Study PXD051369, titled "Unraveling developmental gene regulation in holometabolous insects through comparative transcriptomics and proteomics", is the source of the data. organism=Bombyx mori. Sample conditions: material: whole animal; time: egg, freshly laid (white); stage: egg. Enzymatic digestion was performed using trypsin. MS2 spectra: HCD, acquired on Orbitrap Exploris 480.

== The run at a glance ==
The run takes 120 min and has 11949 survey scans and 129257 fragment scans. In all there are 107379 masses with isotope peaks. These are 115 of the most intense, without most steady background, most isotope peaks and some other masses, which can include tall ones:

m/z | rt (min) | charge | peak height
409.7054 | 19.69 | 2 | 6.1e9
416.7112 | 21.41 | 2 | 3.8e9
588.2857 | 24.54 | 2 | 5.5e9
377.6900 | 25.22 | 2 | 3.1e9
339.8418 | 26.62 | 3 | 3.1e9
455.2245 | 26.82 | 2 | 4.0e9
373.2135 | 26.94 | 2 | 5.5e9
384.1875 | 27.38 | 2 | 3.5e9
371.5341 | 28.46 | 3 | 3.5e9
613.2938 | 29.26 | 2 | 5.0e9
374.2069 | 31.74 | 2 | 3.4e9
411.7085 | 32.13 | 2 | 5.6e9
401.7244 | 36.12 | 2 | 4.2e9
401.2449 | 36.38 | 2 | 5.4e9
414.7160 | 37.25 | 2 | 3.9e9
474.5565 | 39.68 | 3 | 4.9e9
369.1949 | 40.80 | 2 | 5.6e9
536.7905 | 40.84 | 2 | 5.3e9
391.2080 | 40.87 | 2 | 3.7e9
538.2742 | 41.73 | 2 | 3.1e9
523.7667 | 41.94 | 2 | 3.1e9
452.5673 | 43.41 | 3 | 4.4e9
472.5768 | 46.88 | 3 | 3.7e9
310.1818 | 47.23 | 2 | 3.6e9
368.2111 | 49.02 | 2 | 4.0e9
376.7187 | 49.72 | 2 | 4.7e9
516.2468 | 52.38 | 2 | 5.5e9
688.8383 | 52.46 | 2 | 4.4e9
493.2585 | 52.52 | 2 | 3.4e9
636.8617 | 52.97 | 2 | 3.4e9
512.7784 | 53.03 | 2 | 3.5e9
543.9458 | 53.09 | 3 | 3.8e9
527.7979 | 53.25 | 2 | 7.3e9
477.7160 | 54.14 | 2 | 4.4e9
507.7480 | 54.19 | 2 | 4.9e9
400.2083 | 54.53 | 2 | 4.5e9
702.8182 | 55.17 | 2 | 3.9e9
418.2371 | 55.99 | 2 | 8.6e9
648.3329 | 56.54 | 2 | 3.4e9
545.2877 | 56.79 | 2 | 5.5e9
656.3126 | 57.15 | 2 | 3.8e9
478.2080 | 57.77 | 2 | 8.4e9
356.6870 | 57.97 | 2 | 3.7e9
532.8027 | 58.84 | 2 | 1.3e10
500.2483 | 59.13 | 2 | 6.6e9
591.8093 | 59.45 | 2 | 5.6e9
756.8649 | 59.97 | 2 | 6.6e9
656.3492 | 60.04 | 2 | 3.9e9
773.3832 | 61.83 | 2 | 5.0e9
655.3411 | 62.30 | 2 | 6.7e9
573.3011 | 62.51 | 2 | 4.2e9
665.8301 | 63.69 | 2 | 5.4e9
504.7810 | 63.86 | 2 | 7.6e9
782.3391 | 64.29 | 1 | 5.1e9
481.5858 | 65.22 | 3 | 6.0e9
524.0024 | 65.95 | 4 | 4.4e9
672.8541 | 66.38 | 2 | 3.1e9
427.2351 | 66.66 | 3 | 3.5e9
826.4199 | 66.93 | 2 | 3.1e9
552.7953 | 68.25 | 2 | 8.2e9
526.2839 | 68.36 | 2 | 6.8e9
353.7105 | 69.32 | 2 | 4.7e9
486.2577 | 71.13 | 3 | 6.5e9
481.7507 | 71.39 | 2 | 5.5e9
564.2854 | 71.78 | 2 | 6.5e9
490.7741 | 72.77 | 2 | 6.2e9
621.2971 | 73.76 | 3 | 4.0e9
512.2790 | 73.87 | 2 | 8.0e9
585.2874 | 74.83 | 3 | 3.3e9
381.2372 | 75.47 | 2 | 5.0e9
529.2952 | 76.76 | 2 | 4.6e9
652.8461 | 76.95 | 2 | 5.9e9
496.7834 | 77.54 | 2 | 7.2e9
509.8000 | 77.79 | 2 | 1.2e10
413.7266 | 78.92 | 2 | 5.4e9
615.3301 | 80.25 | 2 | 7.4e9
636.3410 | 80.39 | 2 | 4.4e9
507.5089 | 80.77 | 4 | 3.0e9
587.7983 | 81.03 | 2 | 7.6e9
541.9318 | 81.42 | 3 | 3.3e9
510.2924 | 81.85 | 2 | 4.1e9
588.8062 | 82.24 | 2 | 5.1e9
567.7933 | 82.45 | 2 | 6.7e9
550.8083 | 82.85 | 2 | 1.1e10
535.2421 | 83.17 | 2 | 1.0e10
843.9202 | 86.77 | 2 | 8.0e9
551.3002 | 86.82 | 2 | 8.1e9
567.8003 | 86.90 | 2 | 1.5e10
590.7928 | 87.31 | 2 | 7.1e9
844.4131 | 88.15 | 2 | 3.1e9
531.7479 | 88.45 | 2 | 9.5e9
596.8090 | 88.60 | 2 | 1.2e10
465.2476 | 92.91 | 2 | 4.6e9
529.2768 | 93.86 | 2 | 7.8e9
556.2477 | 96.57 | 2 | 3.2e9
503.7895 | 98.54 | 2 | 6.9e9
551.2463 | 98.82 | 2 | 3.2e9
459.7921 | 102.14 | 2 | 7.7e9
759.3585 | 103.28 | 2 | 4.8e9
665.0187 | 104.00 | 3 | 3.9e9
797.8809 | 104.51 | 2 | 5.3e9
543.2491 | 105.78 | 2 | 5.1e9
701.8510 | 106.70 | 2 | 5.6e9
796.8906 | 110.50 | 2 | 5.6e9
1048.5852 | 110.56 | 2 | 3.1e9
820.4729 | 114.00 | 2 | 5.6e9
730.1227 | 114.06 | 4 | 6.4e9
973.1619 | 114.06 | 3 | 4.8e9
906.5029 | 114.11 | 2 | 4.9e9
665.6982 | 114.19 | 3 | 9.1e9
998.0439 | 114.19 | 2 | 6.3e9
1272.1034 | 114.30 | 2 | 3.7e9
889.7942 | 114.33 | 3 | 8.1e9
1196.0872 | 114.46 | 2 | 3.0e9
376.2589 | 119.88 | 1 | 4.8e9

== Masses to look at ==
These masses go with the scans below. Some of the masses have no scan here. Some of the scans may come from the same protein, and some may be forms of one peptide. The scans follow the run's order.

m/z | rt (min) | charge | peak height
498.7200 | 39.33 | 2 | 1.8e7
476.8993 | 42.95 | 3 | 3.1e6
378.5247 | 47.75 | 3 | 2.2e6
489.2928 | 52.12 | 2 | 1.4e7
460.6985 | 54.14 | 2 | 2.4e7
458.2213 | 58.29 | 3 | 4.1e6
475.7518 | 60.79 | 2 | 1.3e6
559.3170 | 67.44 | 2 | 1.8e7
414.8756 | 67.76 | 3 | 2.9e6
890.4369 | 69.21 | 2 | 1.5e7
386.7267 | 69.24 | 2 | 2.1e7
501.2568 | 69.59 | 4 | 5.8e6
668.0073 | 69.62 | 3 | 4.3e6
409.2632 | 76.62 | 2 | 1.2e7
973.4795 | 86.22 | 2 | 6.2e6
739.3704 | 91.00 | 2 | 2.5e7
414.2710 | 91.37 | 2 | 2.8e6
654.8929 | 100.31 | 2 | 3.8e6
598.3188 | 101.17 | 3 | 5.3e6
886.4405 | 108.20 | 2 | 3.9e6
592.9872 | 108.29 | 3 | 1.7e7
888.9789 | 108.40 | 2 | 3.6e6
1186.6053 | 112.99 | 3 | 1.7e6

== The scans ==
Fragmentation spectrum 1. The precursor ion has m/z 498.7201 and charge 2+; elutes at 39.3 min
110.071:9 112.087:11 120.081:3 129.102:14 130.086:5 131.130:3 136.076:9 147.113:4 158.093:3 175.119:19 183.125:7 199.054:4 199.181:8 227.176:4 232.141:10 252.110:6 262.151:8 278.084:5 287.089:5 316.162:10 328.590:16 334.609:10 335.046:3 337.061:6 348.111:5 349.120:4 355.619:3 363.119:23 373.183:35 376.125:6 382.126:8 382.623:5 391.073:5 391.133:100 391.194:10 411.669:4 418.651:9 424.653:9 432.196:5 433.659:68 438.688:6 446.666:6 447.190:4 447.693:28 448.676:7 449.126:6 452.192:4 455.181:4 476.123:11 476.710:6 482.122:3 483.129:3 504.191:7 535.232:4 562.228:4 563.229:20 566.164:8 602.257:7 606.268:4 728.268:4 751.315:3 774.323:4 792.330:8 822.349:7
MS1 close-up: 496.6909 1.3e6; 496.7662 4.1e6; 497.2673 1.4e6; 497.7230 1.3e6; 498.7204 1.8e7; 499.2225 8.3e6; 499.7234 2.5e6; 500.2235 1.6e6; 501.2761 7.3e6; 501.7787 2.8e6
Hits: unidentified

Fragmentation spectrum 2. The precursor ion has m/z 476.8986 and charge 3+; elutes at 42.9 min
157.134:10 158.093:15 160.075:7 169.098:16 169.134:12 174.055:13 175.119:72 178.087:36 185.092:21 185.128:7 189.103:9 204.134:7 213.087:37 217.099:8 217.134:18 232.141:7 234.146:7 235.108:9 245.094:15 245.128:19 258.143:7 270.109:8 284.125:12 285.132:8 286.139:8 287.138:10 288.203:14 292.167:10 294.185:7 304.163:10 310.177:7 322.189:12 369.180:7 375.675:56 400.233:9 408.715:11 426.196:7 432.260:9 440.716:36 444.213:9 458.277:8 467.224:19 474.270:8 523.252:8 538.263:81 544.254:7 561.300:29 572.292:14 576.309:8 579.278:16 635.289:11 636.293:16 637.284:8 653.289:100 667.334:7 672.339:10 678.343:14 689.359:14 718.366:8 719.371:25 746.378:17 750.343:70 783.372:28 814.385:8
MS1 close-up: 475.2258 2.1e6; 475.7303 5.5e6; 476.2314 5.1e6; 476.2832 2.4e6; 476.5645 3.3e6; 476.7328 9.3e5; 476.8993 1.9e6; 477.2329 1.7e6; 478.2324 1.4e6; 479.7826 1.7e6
Hits: {"YKEASVPDAYER picked at isotope +1": 0.99}
Labelled peaks:
158.093: y1-NH3
175.119: y1
185.092: PD-CO internal
213.087: PD internal
235.108: AY internal
258.143: KE internal
284.125: PDA internal
287.138: y2-NH3
292.167: b2
304.163: y2
375.675: y6^2
467.224: y3
538.263: y4
579.278: b5
653.289: y5
678.343: b6
750.343: y6

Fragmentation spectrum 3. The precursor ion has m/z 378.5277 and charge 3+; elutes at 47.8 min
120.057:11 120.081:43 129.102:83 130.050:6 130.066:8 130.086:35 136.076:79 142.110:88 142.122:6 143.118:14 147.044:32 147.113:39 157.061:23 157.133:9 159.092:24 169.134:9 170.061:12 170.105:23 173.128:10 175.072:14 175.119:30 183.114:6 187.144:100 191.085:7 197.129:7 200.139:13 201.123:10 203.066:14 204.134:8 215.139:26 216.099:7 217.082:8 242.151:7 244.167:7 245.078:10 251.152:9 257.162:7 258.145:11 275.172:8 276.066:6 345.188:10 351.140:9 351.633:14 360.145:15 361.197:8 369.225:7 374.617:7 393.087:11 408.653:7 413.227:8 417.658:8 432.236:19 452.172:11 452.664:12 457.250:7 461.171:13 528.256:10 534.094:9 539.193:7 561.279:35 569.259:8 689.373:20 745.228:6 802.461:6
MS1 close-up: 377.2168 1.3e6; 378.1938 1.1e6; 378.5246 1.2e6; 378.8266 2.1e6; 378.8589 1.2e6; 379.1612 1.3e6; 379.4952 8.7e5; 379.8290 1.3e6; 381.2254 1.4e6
Hits: {"SDELKEAWR": 0.90}
Labelled peaks:
159.092: imm(W)
175.072: a2
175.119: y1
203.066: b2
345.188: y5^2
361.197: y2
432.236: y3
457.250: y7-H2O^2
561.279: y4
689.373: y5
802.461: y6

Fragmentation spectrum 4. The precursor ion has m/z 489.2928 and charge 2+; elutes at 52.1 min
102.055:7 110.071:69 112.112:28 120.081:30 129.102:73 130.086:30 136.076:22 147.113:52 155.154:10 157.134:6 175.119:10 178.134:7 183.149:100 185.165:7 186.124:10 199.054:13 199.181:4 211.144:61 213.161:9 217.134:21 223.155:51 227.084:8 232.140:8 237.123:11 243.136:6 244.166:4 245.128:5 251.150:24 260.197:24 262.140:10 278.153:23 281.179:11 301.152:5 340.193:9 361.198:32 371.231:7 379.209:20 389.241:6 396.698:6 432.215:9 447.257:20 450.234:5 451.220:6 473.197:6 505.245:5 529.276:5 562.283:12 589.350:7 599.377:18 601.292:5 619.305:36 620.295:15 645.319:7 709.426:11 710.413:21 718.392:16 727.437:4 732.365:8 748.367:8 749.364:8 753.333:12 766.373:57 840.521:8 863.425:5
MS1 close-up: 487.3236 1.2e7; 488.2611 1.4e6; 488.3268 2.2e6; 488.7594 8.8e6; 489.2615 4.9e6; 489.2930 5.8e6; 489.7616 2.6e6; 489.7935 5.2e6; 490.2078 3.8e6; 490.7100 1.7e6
Hits: {"HIQPIELK": 0.99}
Labelled peaks:
102.055: imm(E)
110.071: imm(H)
129.102: y1-H2O
130.086: y1-NH3
147.113: y1
223.155: a2
251.150: b2
260.197: y2
361.198: b3-H2O
371.231: y3-H2O
379.209: b3
389.241: y3
589.350: b5
599.377: y5
709.426: y6-H2O
710.413: y6-NH3
718.392: b6
727.437: y6
840.521: y7

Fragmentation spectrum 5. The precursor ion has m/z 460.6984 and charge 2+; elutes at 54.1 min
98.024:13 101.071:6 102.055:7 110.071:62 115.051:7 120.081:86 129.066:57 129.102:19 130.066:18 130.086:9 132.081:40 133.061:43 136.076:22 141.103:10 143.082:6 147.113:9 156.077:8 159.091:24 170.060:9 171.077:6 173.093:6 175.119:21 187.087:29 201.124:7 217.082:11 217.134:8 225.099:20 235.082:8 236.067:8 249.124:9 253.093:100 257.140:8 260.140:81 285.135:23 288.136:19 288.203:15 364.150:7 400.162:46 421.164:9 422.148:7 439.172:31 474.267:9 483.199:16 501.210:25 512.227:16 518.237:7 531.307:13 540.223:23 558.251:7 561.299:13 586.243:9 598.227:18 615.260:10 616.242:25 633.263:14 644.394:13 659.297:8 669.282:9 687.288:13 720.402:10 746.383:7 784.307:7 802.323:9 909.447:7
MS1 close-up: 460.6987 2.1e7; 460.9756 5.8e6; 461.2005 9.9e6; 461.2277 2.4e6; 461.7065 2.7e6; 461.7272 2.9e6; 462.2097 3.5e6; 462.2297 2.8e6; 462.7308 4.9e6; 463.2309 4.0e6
Hits: unknown

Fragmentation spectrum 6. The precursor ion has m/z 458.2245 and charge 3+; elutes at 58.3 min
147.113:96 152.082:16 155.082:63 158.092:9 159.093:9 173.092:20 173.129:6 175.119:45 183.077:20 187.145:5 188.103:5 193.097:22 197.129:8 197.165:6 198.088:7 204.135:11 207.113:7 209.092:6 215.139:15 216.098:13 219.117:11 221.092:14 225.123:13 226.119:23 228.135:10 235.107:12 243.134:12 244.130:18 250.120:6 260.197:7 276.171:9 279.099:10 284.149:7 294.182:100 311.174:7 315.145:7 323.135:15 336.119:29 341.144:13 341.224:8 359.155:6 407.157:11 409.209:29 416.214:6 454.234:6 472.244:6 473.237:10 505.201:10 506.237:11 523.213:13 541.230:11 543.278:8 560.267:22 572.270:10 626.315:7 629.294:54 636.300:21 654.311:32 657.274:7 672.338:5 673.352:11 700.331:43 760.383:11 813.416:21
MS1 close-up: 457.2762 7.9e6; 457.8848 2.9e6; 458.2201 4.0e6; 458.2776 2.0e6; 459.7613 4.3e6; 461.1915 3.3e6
Hits: {"EADDKLAGYDFK picked at isotope +1": 0.90}
Labelled peaks:
147.113: y1
173.092: a2
183.077: b2-H2O
193.097: GY-CO internal
221.092: GY internal
244.130: DK internal
276.171: y2-H2O
279.099: YD internal
294.182: y2
336.119: GYD internal
359.155: DDK internal
407.157: AGYD internal
409.209: y3
472.244: DDKL internal
541.230: b5-H2O
572.270: y4
629.294: y5
654.311: b6-H2O
700.331: y6
813.416: y7

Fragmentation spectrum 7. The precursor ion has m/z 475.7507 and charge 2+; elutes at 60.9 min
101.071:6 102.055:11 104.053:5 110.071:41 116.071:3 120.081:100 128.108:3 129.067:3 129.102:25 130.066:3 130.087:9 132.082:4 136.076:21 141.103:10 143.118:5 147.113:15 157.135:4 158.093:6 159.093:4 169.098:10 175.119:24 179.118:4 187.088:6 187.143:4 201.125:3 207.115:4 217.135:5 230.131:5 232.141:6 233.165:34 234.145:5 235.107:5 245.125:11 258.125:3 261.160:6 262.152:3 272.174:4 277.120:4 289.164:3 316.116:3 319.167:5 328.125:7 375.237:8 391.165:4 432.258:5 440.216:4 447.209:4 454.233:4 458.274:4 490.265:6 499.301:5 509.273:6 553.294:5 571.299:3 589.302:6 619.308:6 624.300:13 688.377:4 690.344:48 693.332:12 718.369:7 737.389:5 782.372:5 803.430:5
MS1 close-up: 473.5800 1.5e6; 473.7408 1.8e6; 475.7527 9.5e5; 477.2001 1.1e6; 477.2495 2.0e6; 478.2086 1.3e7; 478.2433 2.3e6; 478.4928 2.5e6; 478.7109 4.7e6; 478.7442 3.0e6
Hits: {"FIAEDLSR": 0.98}
Labelled peaks:
102.055: imm(E)
120.081: imm(F)
158.093: y1-NH3
175.119: y1
201.125: LS internal
233.165: a2
245.125: y2-NH3
261.160: b2
262.152: y2
316.116: AED internal
375.237: y3
490.265: y4
619.308: y5
690.344: y6
803.430: y7

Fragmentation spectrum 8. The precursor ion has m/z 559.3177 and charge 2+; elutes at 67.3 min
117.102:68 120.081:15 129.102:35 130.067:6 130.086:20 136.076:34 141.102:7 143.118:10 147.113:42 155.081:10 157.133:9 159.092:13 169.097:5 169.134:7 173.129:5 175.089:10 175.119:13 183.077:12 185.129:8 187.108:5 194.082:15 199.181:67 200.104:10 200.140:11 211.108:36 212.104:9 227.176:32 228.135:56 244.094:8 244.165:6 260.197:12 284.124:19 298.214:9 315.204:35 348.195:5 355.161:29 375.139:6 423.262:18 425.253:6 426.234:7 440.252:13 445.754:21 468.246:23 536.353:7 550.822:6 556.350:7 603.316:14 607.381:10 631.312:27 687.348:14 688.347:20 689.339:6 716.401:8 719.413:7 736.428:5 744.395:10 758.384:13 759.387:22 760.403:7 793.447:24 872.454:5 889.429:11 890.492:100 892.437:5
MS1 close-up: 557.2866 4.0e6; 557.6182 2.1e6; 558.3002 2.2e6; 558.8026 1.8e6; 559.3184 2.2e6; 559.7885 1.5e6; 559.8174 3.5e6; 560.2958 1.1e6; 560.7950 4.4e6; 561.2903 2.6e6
Hits: {"VQPGEALYLK": 0.99}
Labelled peaks:
129.102: y1-H2O
130.086: y1-NH3
136.076: imm(Y)
147.113: y1
200.140: a2
211.108: b2-NH3
228.135: b2
260.197: y2
284.124: PGE internal
348.195: ALY internal
355.161: PGEA internal
423.262: y3
445.754: y8^2
468.246: PGEAL internal
607.381: y5
631.312: PGEALY internal
736.428: y6
793.447: y7
890.492: y8

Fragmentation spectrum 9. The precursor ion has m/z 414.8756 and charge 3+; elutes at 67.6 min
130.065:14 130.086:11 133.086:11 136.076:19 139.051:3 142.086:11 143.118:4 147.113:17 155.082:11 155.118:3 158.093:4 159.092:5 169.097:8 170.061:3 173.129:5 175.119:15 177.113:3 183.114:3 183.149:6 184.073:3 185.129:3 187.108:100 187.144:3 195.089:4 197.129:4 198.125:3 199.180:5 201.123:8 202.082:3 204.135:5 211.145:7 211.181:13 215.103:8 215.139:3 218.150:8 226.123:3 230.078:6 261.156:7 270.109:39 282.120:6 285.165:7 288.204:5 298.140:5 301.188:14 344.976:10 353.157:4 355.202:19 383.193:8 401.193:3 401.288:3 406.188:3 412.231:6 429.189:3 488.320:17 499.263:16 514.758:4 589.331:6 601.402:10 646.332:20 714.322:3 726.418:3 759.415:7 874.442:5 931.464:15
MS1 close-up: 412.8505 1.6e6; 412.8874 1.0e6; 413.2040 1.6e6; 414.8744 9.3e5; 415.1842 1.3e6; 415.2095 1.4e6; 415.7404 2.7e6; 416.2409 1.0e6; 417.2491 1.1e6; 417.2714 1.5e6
Hits: {"DVPGDIFSGHAK": 0.99}
Labelled peaks:
130.086: y1-NH3
147.113: y1
155.082: PG internal
187.108: a2
195.089: GH internal
197.129: VP internal
201.123: y2-NH3
215.103: b2
218.150: y2
270.109: PGD internal
282.120: SGH internal
353.157: SGHA internal
383.193: PGDI internal
412.231: y4
429.189: FSGH internal
499.263: y5
514.758: y10^2
646.332: y6
759.415: y7
874.442: y8
931.464: y9

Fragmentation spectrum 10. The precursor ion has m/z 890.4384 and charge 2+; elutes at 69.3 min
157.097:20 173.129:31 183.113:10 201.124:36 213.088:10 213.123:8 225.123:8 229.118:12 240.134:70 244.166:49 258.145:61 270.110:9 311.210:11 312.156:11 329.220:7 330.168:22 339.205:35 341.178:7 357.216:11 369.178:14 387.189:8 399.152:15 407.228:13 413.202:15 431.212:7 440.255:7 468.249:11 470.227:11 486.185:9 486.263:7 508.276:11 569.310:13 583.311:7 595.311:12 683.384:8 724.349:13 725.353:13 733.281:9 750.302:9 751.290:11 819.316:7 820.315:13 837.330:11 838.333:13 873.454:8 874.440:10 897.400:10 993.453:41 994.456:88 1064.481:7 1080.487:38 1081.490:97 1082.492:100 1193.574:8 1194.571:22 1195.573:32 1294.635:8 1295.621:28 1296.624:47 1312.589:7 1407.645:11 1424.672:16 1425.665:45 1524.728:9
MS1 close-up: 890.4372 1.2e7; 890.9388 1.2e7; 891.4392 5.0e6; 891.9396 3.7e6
Hits: {"GVTVETISPGDESTYPK": 0.99}
Labelled peaks:
157.097: b2
240.134: b3-H2O
244.166: y2
258.145: b3
270.110: PGD internal
312.156: TVE-H2O internal
329.220: a4
330.168: TVE internal
339.205: b4-H2O
357.216: b4
399.152: PGDE internal
407.228: y3
431.212: TVET internal
468.249: b5-H2O
486.185: PGDES internal
486.263: b5
508.276: y4
595.311: y5
724.349: y6
993.453: y9
1080.487: y10
1193.574: y11
1294.635: y12

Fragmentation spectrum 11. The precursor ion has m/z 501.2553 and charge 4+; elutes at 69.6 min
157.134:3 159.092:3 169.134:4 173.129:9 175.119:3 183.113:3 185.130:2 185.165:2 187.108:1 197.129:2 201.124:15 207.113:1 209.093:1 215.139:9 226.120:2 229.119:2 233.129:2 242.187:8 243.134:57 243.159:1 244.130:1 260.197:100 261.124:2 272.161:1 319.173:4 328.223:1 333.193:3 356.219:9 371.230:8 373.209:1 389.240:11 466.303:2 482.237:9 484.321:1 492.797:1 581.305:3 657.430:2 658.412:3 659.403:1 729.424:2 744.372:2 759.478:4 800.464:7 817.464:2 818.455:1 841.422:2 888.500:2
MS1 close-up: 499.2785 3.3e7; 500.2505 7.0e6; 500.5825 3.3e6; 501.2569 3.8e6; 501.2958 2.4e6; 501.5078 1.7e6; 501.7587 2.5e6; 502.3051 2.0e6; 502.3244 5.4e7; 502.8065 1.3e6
Hits: {"DLEDNHIKPVPYVYGSR": 0.90}
Labelled peaks:
175.119: y1
201.124: a2
229.119: b2
319.173: y3
482.237: y4
581.305: y5
744.372: y6
841.422: y7

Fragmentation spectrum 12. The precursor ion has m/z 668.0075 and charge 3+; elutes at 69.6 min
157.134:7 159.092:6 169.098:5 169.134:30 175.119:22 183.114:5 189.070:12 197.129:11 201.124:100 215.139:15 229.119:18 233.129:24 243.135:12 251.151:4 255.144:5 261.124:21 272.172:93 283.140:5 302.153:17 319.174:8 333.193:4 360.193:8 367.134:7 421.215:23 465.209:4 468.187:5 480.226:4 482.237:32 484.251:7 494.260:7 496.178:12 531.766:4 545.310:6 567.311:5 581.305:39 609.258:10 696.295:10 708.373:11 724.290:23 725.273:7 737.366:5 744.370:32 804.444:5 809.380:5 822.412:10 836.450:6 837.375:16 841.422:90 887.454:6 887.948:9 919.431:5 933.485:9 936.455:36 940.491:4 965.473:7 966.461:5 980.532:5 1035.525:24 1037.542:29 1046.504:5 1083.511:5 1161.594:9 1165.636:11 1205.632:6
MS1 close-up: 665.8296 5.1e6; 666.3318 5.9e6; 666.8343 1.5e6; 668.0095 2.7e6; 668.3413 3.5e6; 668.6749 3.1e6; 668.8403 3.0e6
The same neutral mass as scan 11, at another charge and at about the same time. The peaks in common include that scan's b2, y1, y3, y4, y5, y6 and y7.
Hits: {"DLEDNHIKPVPYVYGSR": 0.99}
Labelled peaks:
169.134: PV-CO internal
175.119: y1
197.129: PV internal
201.124: a2
215.139: LE-CO internal
229.119: b2
233.129: PY-CO internal
243.135: LE internal
251.151: HI internal
261.124: PY internal
319.174: y3
360.193: VPY internal
367.134: DNH internal
421.215: y7^2
465.209: y4-NH3
482.237: y4
496.178: EDNH internal
531.766: b9^2
581.305: y5
696.295: a6
724.290: b6
744.370: y6
809.380: a7
837.375: b7
841.422: y7
887.454: y15^2
887.948: y15^2 M+1
940.491: y8
965.473: b8
1037.542: y9
1161.594: b10
1165.636: y10
Probably co-isolated: MGIVNNYEQIR [z=2] - b2 189.070, b3 302.153, y5 708.373, y6 822.412, y7 936.455, y8 1035.525, y10 1205.632

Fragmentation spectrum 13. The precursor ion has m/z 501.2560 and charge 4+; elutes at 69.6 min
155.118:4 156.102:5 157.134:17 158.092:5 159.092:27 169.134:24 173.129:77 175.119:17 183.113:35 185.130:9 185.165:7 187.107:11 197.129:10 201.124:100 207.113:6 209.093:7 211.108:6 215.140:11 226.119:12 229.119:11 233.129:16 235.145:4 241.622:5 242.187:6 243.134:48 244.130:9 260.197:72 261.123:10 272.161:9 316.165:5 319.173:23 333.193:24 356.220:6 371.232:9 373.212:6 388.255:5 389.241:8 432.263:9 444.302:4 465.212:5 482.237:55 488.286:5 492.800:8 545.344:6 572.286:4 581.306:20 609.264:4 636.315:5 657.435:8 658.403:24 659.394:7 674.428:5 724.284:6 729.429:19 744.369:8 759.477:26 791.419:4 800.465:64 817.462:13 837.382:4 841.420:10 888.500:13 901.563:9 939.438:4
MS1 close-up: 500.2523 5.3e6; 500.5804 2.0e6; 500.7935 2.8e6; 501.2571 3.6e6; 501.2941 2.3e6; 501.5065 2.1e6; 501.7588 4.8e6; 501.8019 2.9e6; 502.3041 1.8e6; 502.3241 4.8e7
Same precursor as scan 11 and at about the same time. The peaks in common include that scan's b2, y1, y3, y4, y5, y6 and y7.
Hits: {"DLEDNHIKPVPYVYGSR": 0.99}
Labelled peaks:
158.092: y1-NH3
175.119: y1
201.124: a2
211.108: b2-H2O
229.119: b2
241.622: y4^2
319.173: y3
465.212: y4-NH3
482.237: y4
581.306: y5
724.284: b6
744.369: y6
837.382: b7
841.420: y7
Probably co-isolated: TVAAGLEALR [z=2] - b3 272.161, y4 488.286, y7 729.429, y8 800.465

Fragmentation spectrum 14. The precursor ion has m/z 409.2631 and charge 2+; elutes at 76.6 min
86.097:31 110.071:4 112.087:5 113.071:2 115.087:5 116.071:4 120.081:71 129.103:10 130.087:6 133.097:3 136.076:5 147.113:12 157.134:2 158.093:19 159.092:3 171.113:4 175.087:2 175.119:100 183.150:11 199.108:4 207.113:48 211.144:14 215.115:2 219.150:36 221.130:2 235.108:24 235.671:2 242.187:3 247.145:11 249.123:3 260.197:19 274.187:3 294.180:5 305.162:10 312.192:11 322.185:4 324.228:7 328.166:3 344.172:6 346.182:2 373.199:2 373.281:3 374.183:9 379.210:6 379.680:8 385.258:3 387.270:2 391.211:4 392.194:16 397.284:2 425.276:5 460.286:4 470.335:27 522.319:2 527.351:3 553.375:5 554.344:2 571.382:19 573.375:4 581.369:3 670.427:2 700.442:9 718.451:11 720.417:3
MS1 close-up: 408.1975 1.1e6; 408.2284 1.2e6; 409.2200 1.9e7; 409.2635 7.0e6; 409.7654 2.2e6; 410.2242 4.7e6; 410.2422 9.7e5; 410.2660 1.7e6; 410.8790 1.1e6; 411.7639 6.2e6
Hits: {"VFTPILK": 0.99}
Labelled peaks:
86.097: imm(L/I)
120.081: imm(F)
129.103: y1-H2O
130.087: y1-NH3
147.113: y1
219.150: a2
235.671: y4^2
242.187: y2-H2O
247.145: b2
260.197: y2
294.180: TPI-H2O internal
312.192: TPI internal
324.228: PIL internal
373.281: y3
425.276: TPIL internal
470.335: y4
553.375: y5-H2O
571.382: y5
700.442: y6-H2O
718.451: y6

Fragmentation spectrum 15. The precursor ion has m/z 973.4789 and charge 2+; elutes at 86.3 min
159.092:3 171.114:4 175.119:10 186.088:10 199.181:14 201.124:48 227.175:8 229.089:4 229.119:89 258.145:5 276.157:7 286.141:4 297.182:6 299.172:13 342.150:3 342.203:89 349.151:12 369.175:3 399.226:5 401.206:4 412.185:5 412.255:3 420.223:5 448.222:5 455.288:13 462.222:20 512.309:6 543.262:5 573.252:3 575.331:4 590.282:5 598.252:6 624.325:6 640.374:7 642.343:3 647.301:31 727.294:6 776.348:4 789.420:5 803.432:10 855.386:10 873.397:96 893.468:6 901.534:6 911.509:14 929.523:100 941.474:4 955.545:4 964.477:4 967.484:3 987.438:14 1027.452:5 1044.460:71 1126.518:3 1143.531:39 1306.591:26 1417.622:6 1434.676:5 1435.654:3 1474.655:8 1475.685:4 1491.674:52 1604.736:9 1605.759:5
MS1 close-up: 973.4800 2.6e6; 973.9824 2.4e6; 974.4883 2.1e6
Hits: {"DILIGQYVGNPEGQGEEK": 0.99}
Labelled peaks:
171.114: IG internal
186.088: GQ internal
199.181: IL-CO internal
201.124: a2
227.175: IL internal
229.119: b2
258.145: y2-H2O
276.157: y2
299.172: IGQ internal
342.203: b3
349.151: GQY internal
412.185: PEGQ internal
412.255: LIGQ internal
448.222: GQYV internal
455.288: b4
462.222: y4
512.309: b5
573.252: y5-NH3
590.282: y5
598.252: PEGQGE internal
640.374: b6
647.301: y6
776.348: y7
803.432: b7
855.386: y8-H2O
873.397: y8
964.477: p-H2O^2
987.438: y9
1044.460: y10
1126.518: y11-NH3
1143.531: y11
1306.591: y12
1417.622: y13-NH3
1474.655: y14-NH3
1491.674: y14
1604.736: y15

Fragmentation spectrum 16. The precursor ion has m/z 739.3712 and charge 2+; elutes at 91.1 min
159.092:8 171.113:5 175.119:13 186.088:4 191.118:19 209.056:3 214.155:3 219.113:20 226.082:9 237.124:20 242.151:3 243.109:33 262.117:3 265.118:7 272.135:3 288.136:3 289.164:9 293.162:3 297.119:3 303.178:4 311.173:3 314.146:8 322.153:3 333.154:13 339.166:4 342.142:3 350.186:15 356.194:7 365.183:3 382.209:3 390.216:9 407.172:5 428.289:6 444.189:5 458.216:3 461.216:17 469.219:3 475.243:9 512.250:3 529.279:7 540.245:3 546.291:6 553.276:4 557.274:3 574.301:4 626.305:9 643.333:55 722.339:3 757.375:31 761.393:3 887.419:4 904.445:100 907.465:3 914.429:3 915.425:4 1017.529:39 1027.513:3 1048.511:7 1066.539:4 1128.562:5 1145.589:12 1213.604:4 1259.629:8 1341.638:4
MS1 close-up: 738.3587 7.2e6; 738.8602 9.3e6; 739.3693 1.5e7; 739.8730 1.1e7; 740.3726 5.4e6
Hits: {"FANQIFNPAWNR": 0.99}
Labelled peaks:
159.092: imm(W)
175.119: y1
186.088: AN internal
191.118: a2
214.155: QI-CO internal
219.113: b2
242.151: QI internal
243.109: NQ internal
272.135: y2-NH3
289.164: y2
314.146: ANQ internal
333.154: b3
356.194: NQI internal
444.189: b4-NH3
458.216: y3-NH3
461.216: b4
469.219: NPAW internal
475.243: y3
557.274: b5-NH3
574.301: b5
626.305: y5-NH3
643.333: y5
757.375: y6
887.419: y7-NH3
904.445: y7
1017.529: y8
1128.562: y9-NH3
1145.589: y9
1259.629: y10

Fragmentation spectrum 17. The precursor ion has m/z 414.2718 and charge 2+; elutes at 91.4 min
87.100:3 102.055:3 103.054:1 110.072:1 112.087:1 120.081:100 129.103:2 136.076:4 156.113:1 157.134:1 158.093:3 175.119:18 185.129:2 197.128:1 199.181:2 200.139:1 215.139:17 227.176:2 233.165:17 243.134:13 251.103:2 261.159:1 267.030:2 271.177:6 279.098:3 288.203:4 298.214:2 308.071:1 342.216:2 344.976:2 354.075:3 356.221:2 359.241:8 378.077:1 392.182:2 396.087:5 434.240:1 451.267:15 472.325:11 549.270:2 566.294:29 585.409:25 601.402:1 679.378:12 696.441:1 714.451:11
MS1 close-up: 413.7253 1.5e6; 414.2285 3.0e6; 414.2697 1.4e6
Hits: {"LELLALR": 0.99}
Labelled peaks:
102.055: imm(E)
112.087: imm(R-NH3)
158.093: y1-NH3
175.119: y1
215.139: a2
243.134: b2
271.177: y2-NH3
288.203: y2
298.214: LLA internal
342.216: y3-NH3
356.221: b3
359.241: y3
472.325: y4
585.409: y5
696.441: y6-H2O
714.451: y6

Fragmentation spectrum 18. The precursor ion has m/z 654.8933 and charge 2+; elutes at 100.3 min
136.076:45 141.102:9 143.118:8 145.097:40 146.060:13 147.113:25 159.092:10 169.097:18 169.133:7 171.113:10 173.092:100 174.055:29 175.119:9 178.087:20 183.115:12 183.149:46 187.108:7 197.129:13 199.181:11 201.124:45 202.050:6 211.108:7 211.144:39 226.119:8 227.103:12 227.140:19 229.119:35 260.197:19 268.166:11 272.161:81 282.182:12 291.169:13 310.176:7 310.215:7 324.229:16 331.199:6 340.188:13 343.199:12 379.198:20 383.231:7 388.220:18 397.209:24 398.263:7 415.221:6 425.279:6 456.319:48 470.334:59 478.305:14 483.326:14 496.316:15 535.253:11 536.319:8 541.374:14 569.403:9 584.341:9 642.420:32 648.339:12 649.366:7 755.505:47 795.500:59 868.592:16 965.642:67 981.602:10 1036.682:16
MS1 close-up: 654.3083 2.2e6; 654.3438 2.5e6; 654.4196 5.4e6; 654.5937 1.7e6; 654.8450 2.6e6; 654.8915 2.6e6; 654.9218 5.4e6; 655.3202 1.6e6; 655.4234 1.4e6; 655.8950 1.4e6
Hits: {"EVVSVPEIPVIK": 0.99}
Labelled peaks:
147.113: y1
201.124: a2
211.108: b2-H2O
229.119: b2
260.197: y2
310.176: b3-H2O
310.215: IPV internal
340.188: PEI internal
383.231: VSVP internal
397.209: b4-H2O
415.221: b4
456.319: y4
569.403: y5
795.500: y7
981.602: y9
Probably co-isolated: TAVAPIITAPIIK [z=2] - b2 173.092, b3 272.161, b4 343.199, y4 470.334, y5 541.374, y6 642.420, y7 755.505, y8 868.592, y9 965.642, y10 1036.682

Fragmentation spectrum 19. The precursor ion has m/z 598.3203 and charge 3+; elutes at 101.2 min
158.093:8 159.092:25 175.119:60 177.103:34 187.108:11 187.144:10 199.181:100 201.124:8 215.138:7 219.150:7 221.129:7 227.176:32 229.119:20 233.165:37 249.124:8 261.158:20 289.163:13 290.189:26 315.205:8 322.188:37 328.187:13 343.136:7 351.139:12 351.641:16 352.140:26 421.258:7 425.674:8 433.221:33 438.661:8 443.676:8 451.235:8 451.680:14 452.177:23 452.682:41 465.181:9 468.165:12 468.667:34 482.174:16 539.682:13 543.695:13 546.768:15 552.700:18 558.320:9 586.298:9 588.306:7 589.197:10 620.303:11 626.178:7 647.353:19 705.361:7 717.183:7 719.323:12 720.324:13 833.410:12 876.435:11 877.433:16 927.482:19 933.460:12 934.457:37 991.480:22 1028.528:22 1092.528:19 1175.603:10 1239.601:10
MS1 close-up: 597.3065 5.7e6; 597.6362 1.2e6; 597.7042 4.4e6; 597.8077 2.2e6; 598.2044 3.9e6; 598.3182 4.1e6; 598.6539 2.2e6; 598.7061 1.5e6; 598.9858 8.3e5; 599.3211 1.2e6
Hits: {"LILDVFTGTQM[+15.9949]HFVR": 0.99}
Labelled peaks:
158.093: y1-NH3
175.119: y1
199.181: a2
227.176: b2
328.187: LDV internal
421.258: y3
546.768: y9^2
558.320: y4
588.306: y10-CH4SO^2
620.303: y10^2
833.410: y6
927.482: y8-CH4SO
934.457: y7
991.480: y8
1028.528: y9-CH4SO
1092.528: y9
1175.603: y10-CH4SO
1239.601: y10

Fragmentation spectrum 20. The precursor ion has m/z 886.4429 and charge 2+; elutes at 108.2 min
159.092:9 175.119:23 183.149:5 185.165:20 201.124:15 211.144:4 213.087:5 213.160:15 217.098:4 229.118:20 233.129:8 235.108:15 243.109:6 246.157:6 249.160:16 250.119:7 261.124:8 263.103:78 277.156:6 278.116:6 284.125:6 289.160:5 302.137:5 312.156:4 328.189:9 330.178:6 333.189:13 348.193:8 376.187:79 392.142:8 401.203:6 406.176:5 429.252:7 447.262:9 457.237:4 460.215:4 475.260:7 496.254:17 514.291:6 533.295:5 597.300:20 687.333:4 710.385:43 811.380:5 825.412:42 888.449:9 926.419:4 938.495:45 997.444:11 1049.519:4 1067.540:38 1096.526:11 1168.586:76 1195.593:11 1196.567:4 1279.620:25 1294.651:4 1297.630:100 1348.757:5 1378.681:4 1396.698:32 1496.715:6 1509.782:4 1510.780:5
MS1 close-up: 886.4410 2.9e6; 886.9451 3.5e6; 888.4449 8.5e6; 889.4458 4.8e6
Hits: {"FDLVETELDLTYSAR": 0.99}
Labelled peaks:
175.119: y1
185.165: LV-CO internal
201.124: DL-CO internal
213.160: LV internal
229.118: DL internal
235.108: a2
246.157: y2
263.103: b2
328.189: DLV internal
333.189: y3
348.193: a3
376.187: b3
447.262: a4
475.260: b4
496.254: y4
597.300: y5
687.333: b6-H2O
710.385: y6
825.412: y7
938.495: y8
1049.519: y9-H2O
1067.540: y9
1168.586: y10
1279.620: y11-H2O
1297.630: y11
1378.681: y12-H2O
1396.698: y12
1509.782: y13
1510.780: y13 M+1

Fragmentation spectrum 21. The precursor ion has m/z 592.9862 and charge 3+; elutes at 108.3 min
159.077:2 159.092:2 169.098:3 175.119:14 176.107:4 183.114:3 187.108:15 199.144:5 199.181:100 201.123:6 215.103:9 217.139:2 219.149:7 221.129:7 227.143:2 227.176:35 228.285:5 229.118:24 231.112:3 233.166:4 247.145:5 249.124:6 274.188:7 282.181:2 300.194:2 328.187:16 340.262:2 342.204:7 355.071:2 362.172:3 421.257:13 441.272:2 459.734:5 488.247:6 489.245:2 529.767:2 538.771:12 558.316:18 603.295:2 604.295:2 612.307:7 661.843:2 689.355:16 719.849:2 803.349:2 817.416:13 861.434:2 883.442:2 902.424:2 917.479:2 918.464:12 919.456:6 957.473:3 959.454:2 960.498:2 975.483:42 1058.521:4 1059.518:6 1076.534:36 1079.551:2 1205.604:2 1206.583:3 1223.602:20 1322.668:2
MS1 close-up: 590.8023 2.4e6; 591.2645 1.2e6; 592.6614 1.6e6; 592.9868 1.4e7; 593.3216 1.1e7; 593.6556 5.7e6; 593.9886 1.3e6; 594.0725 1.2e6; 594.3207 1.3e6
Relative to scan 19, this peptide measures about 16.00 Da lighter. The peaks in common include that scan's b2, y1, y3 and y4. Moved by the same mass, divided by the ion's charge: that scan's y6 to 817.416, y7 to 918.464, y8 to 975.483, y9 to 1076.534, y9^2 to 538.771.
Hits: {"LILDVFTGTQMHFVR": 0.99}
Labelled peaks:
159.077: TG internal
175.119: y1
187.108: DV-CO internal
199.181: a2
201.123: LD-CO internal
215.103: DV internal
219.149: VF-CO internal
221.129: FT-CO internal
227.176: b2
229.118: LD internal
231.112: FT-H2O internal
247.145: VF internal
249.124: FT internal
274.188: y2
328.187: LDV internal
340.262: b3
342.204: ILD internal
362.172: DVF internal
421.257: y3
441.272: ILDV internal
459.734: y7^2
488.247: y8^2
529.767: y9-H2O^2
538.771: y9^2
558.316: y4
603.295: y10-H2O^2
612.307: y10^2
661.843: y11^2
689.355: y5
817.416: y6
918.464: y7
957.473: y8-H2O
975.483: y8
1058.521: y9-H2O
1076.534: y9
1206.583: y10-NH3
1223.602: y10
1322.668: y11

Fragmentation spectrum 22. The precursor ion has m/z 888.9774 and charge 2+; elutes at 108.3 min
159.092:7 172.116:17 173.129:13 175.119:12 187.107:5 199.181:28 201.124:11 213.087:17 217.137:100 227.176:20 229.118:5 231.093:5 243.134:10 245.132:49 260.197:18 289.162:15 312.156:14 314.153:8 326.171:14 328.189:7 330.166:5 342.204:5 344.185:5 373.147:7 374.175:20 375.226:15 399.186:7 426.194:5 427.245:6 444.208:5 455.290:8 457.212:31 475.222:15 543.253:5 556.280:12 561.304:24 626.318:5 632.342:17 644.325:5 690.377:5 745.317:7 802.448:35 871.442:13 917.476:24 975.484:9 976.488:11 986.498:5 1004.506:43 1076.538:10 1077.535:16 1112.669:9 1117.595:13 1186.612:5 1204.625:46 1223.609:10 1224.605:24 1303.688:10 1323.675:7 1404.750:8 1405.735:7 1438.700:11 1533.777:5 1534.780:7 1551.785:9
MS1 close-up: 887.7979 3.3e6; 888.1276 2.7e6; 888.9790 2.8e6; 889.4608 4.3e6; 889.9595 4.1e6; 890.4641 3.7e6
The same neutral mass as scan 21, in a different charge state and at about the same time. The peaks in common include scan 21's b2, y1, y8, y9 and y10.
Hits: {"LILDVFTGTQMHFVR": 0.90}
Labelled peaks:
175.119: y1
199.181: a2
227.176: b2
455.290: b4
975.484: y8
1076.538: y9
1223.609: y10
1533.777: y13-NH3
1534.780: y13-NH3 M+1

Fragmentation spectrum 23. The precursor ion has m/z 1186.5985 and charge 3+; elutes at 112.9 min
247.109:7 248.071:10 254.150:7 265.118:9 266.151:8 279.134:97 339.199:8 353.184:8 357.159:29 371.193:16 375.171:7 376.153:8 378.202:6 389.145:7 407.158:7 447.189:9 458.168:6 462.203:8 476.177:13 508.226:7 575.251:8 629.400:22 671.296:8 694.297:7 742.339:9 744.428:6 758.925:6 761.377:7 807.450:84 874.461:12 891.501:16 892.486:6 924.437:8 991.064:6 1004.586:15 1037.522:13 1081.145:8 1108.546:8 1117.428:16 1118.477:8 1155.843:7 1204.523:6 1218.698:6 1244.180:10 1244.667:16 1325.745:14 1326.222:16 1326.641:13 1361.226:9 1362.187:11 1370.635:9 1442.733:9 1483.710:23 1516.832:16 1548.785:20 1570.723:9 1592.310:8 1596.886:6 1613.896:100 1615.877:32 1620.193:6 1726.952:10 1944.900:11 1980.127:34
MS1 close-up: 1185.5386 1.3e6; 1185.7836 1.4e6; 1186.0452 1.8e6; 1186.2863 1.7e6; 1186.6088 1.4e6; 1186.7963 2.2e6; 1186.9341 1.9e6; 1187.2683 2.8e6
Hits: {"LTC[+57.0215]SPDYAYGQQGHPGVIPPNSTLIFDVELLR": 0.90}
Labelled peaks:
248.071: C[+57.0215]S internal
254.150: PGV internal
357.159: b3-H2O
375.171: b3
376.153: PDY internal
447.189: PDYA internal
462.203: b4
629.400: y5
744.428: y6
758.925: y13^2
807.450: y14^2
874.461: y7-NH3
891.501: y7
1004.586: y8
1218.698: y10
1244.180: y23^2
1361.226: y25^2
1516.832: y13
1548.785: y28^2
1570.723: b29-NH3^2
1592.310: y29^2
1596.886: y14-NH3
1613.896: y14
1944.900: b18
1980.127: y18

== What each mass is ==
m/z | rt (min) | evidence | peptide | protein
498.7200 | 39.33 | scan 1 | not assigned | -
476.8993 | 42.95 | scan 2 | YKEASVPDAYER picked at isotope +1 | Glucose-6-phosphate 1-dehydrogenase (A0A8R2AV25)
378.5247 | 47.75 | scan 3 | SDELKEAWR | Glucose-6-phosphate 1-dehydrogenase (A0A8R2AV25)
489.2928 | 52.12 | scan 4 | HIQPIELK | Glucose-6-phosphate 1-dehydrogenase (A0A8R2AV25)
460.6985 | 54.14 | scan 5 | not assigned | -
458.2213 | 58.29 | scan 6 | EADDKLAGYDFK picked at isotope +1 | Glucose-6-phosphate 1-dehydrogenase (A0A8R2AV25)
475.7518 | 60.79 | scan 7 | FIAEDLSR | Uncharacterized protein (A0A8R2M9A5)
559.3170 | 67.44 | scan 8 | VQPGEALYLK | Glucose-6-phosphate 1-dehydrogenase (A0A8R2AV25)
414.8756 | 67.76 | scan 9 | DVPGDIFSGHAK | Glucose-6-phosphate 1-dehydrogenase (A0A8R2AV25)
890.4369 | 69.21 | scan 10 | GVTVETISPGDESTYPK | peptidylprolyl isomerase (Q1HQ55)
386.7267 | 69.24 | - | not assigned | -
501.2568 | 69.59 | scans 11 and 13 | DLEDNHIKPVPYVYGSR | Glucose-6-phosphate 1-dehydrogenase (A0A8R2AV25)
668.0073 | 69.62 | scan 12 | DLEDNHIKPVPYVYGSR | Glucose-6-phosphate 1-dehydrogenase (A0A8R2AV25)
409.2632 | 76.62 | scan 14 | VFTPILK | Glucose-6-phosphate 1-dehydrogenase (A0A8R2AV25)
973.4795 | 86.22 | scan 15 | DILIGQYVGNPEGQGEEK | Glucose-6-phosphate 1-dehydrogenase (A0A8R2AV25)
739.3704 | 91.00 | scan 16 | FANQIFNPAWNR | Glucose-6-phosphate 1-dehydrogenase (A0A8R2AV25)
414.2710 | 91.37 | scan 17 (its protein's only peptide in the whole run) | LELLALR | Protein-lysine N-methyltransferase SMYD4 (A0A8R2DL20) (rests on one peptide)
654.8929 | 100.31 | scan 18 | EVVSVPEIPVIK | Uncharacterized protein (A0A8R2QW25)
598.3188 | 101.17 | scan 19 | LILDVFTGTQM[+15.9949]HFVR | Glucose-6-phosphate 1-dehydrogenase (A0A8R2AV25)
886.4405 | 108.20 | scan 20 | FDLVETELDLTYSAR | Glucose-6-phosphate 1-dehydrogenase (A0A8R2AV25)
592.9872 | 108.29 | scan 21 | LILDVFTGTQMHFVR | Glucose-6-phosphate 1-dehydrogenase (A0A8R2AV25)
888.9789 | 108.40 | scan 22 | LILDVFTGTQMHFVR | Glucose-6-phosphate 1-dehydrogenase (A0A8R2AV25)
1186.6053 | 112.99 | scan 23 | LTC[+57.0215]SPDYAYGQQGHPGVIPPNSTLIFDVELLR | peptidylprolyl isomerase (Q1HQ55)

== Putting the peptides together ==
- Scans 2, 3, 4, 6, 8, 9, 11, 12, 13, 14, 15, 16, 19, 20, 21 and 22: 12 peptides of Glucose-6-phosphate 1-dehydrogenase (101746394, A0A8R2AV25). These scans cover residues 195-206, 273-298, 354-365, 373-382, 392-466 and 470-481 of its 493 residues.
- Scans 10 and 23: 2 peptides of peptidylprolyl isomerase (732917, Q1HQ55). These scans cover residues 2-18 and 75-106 of its 108 residues.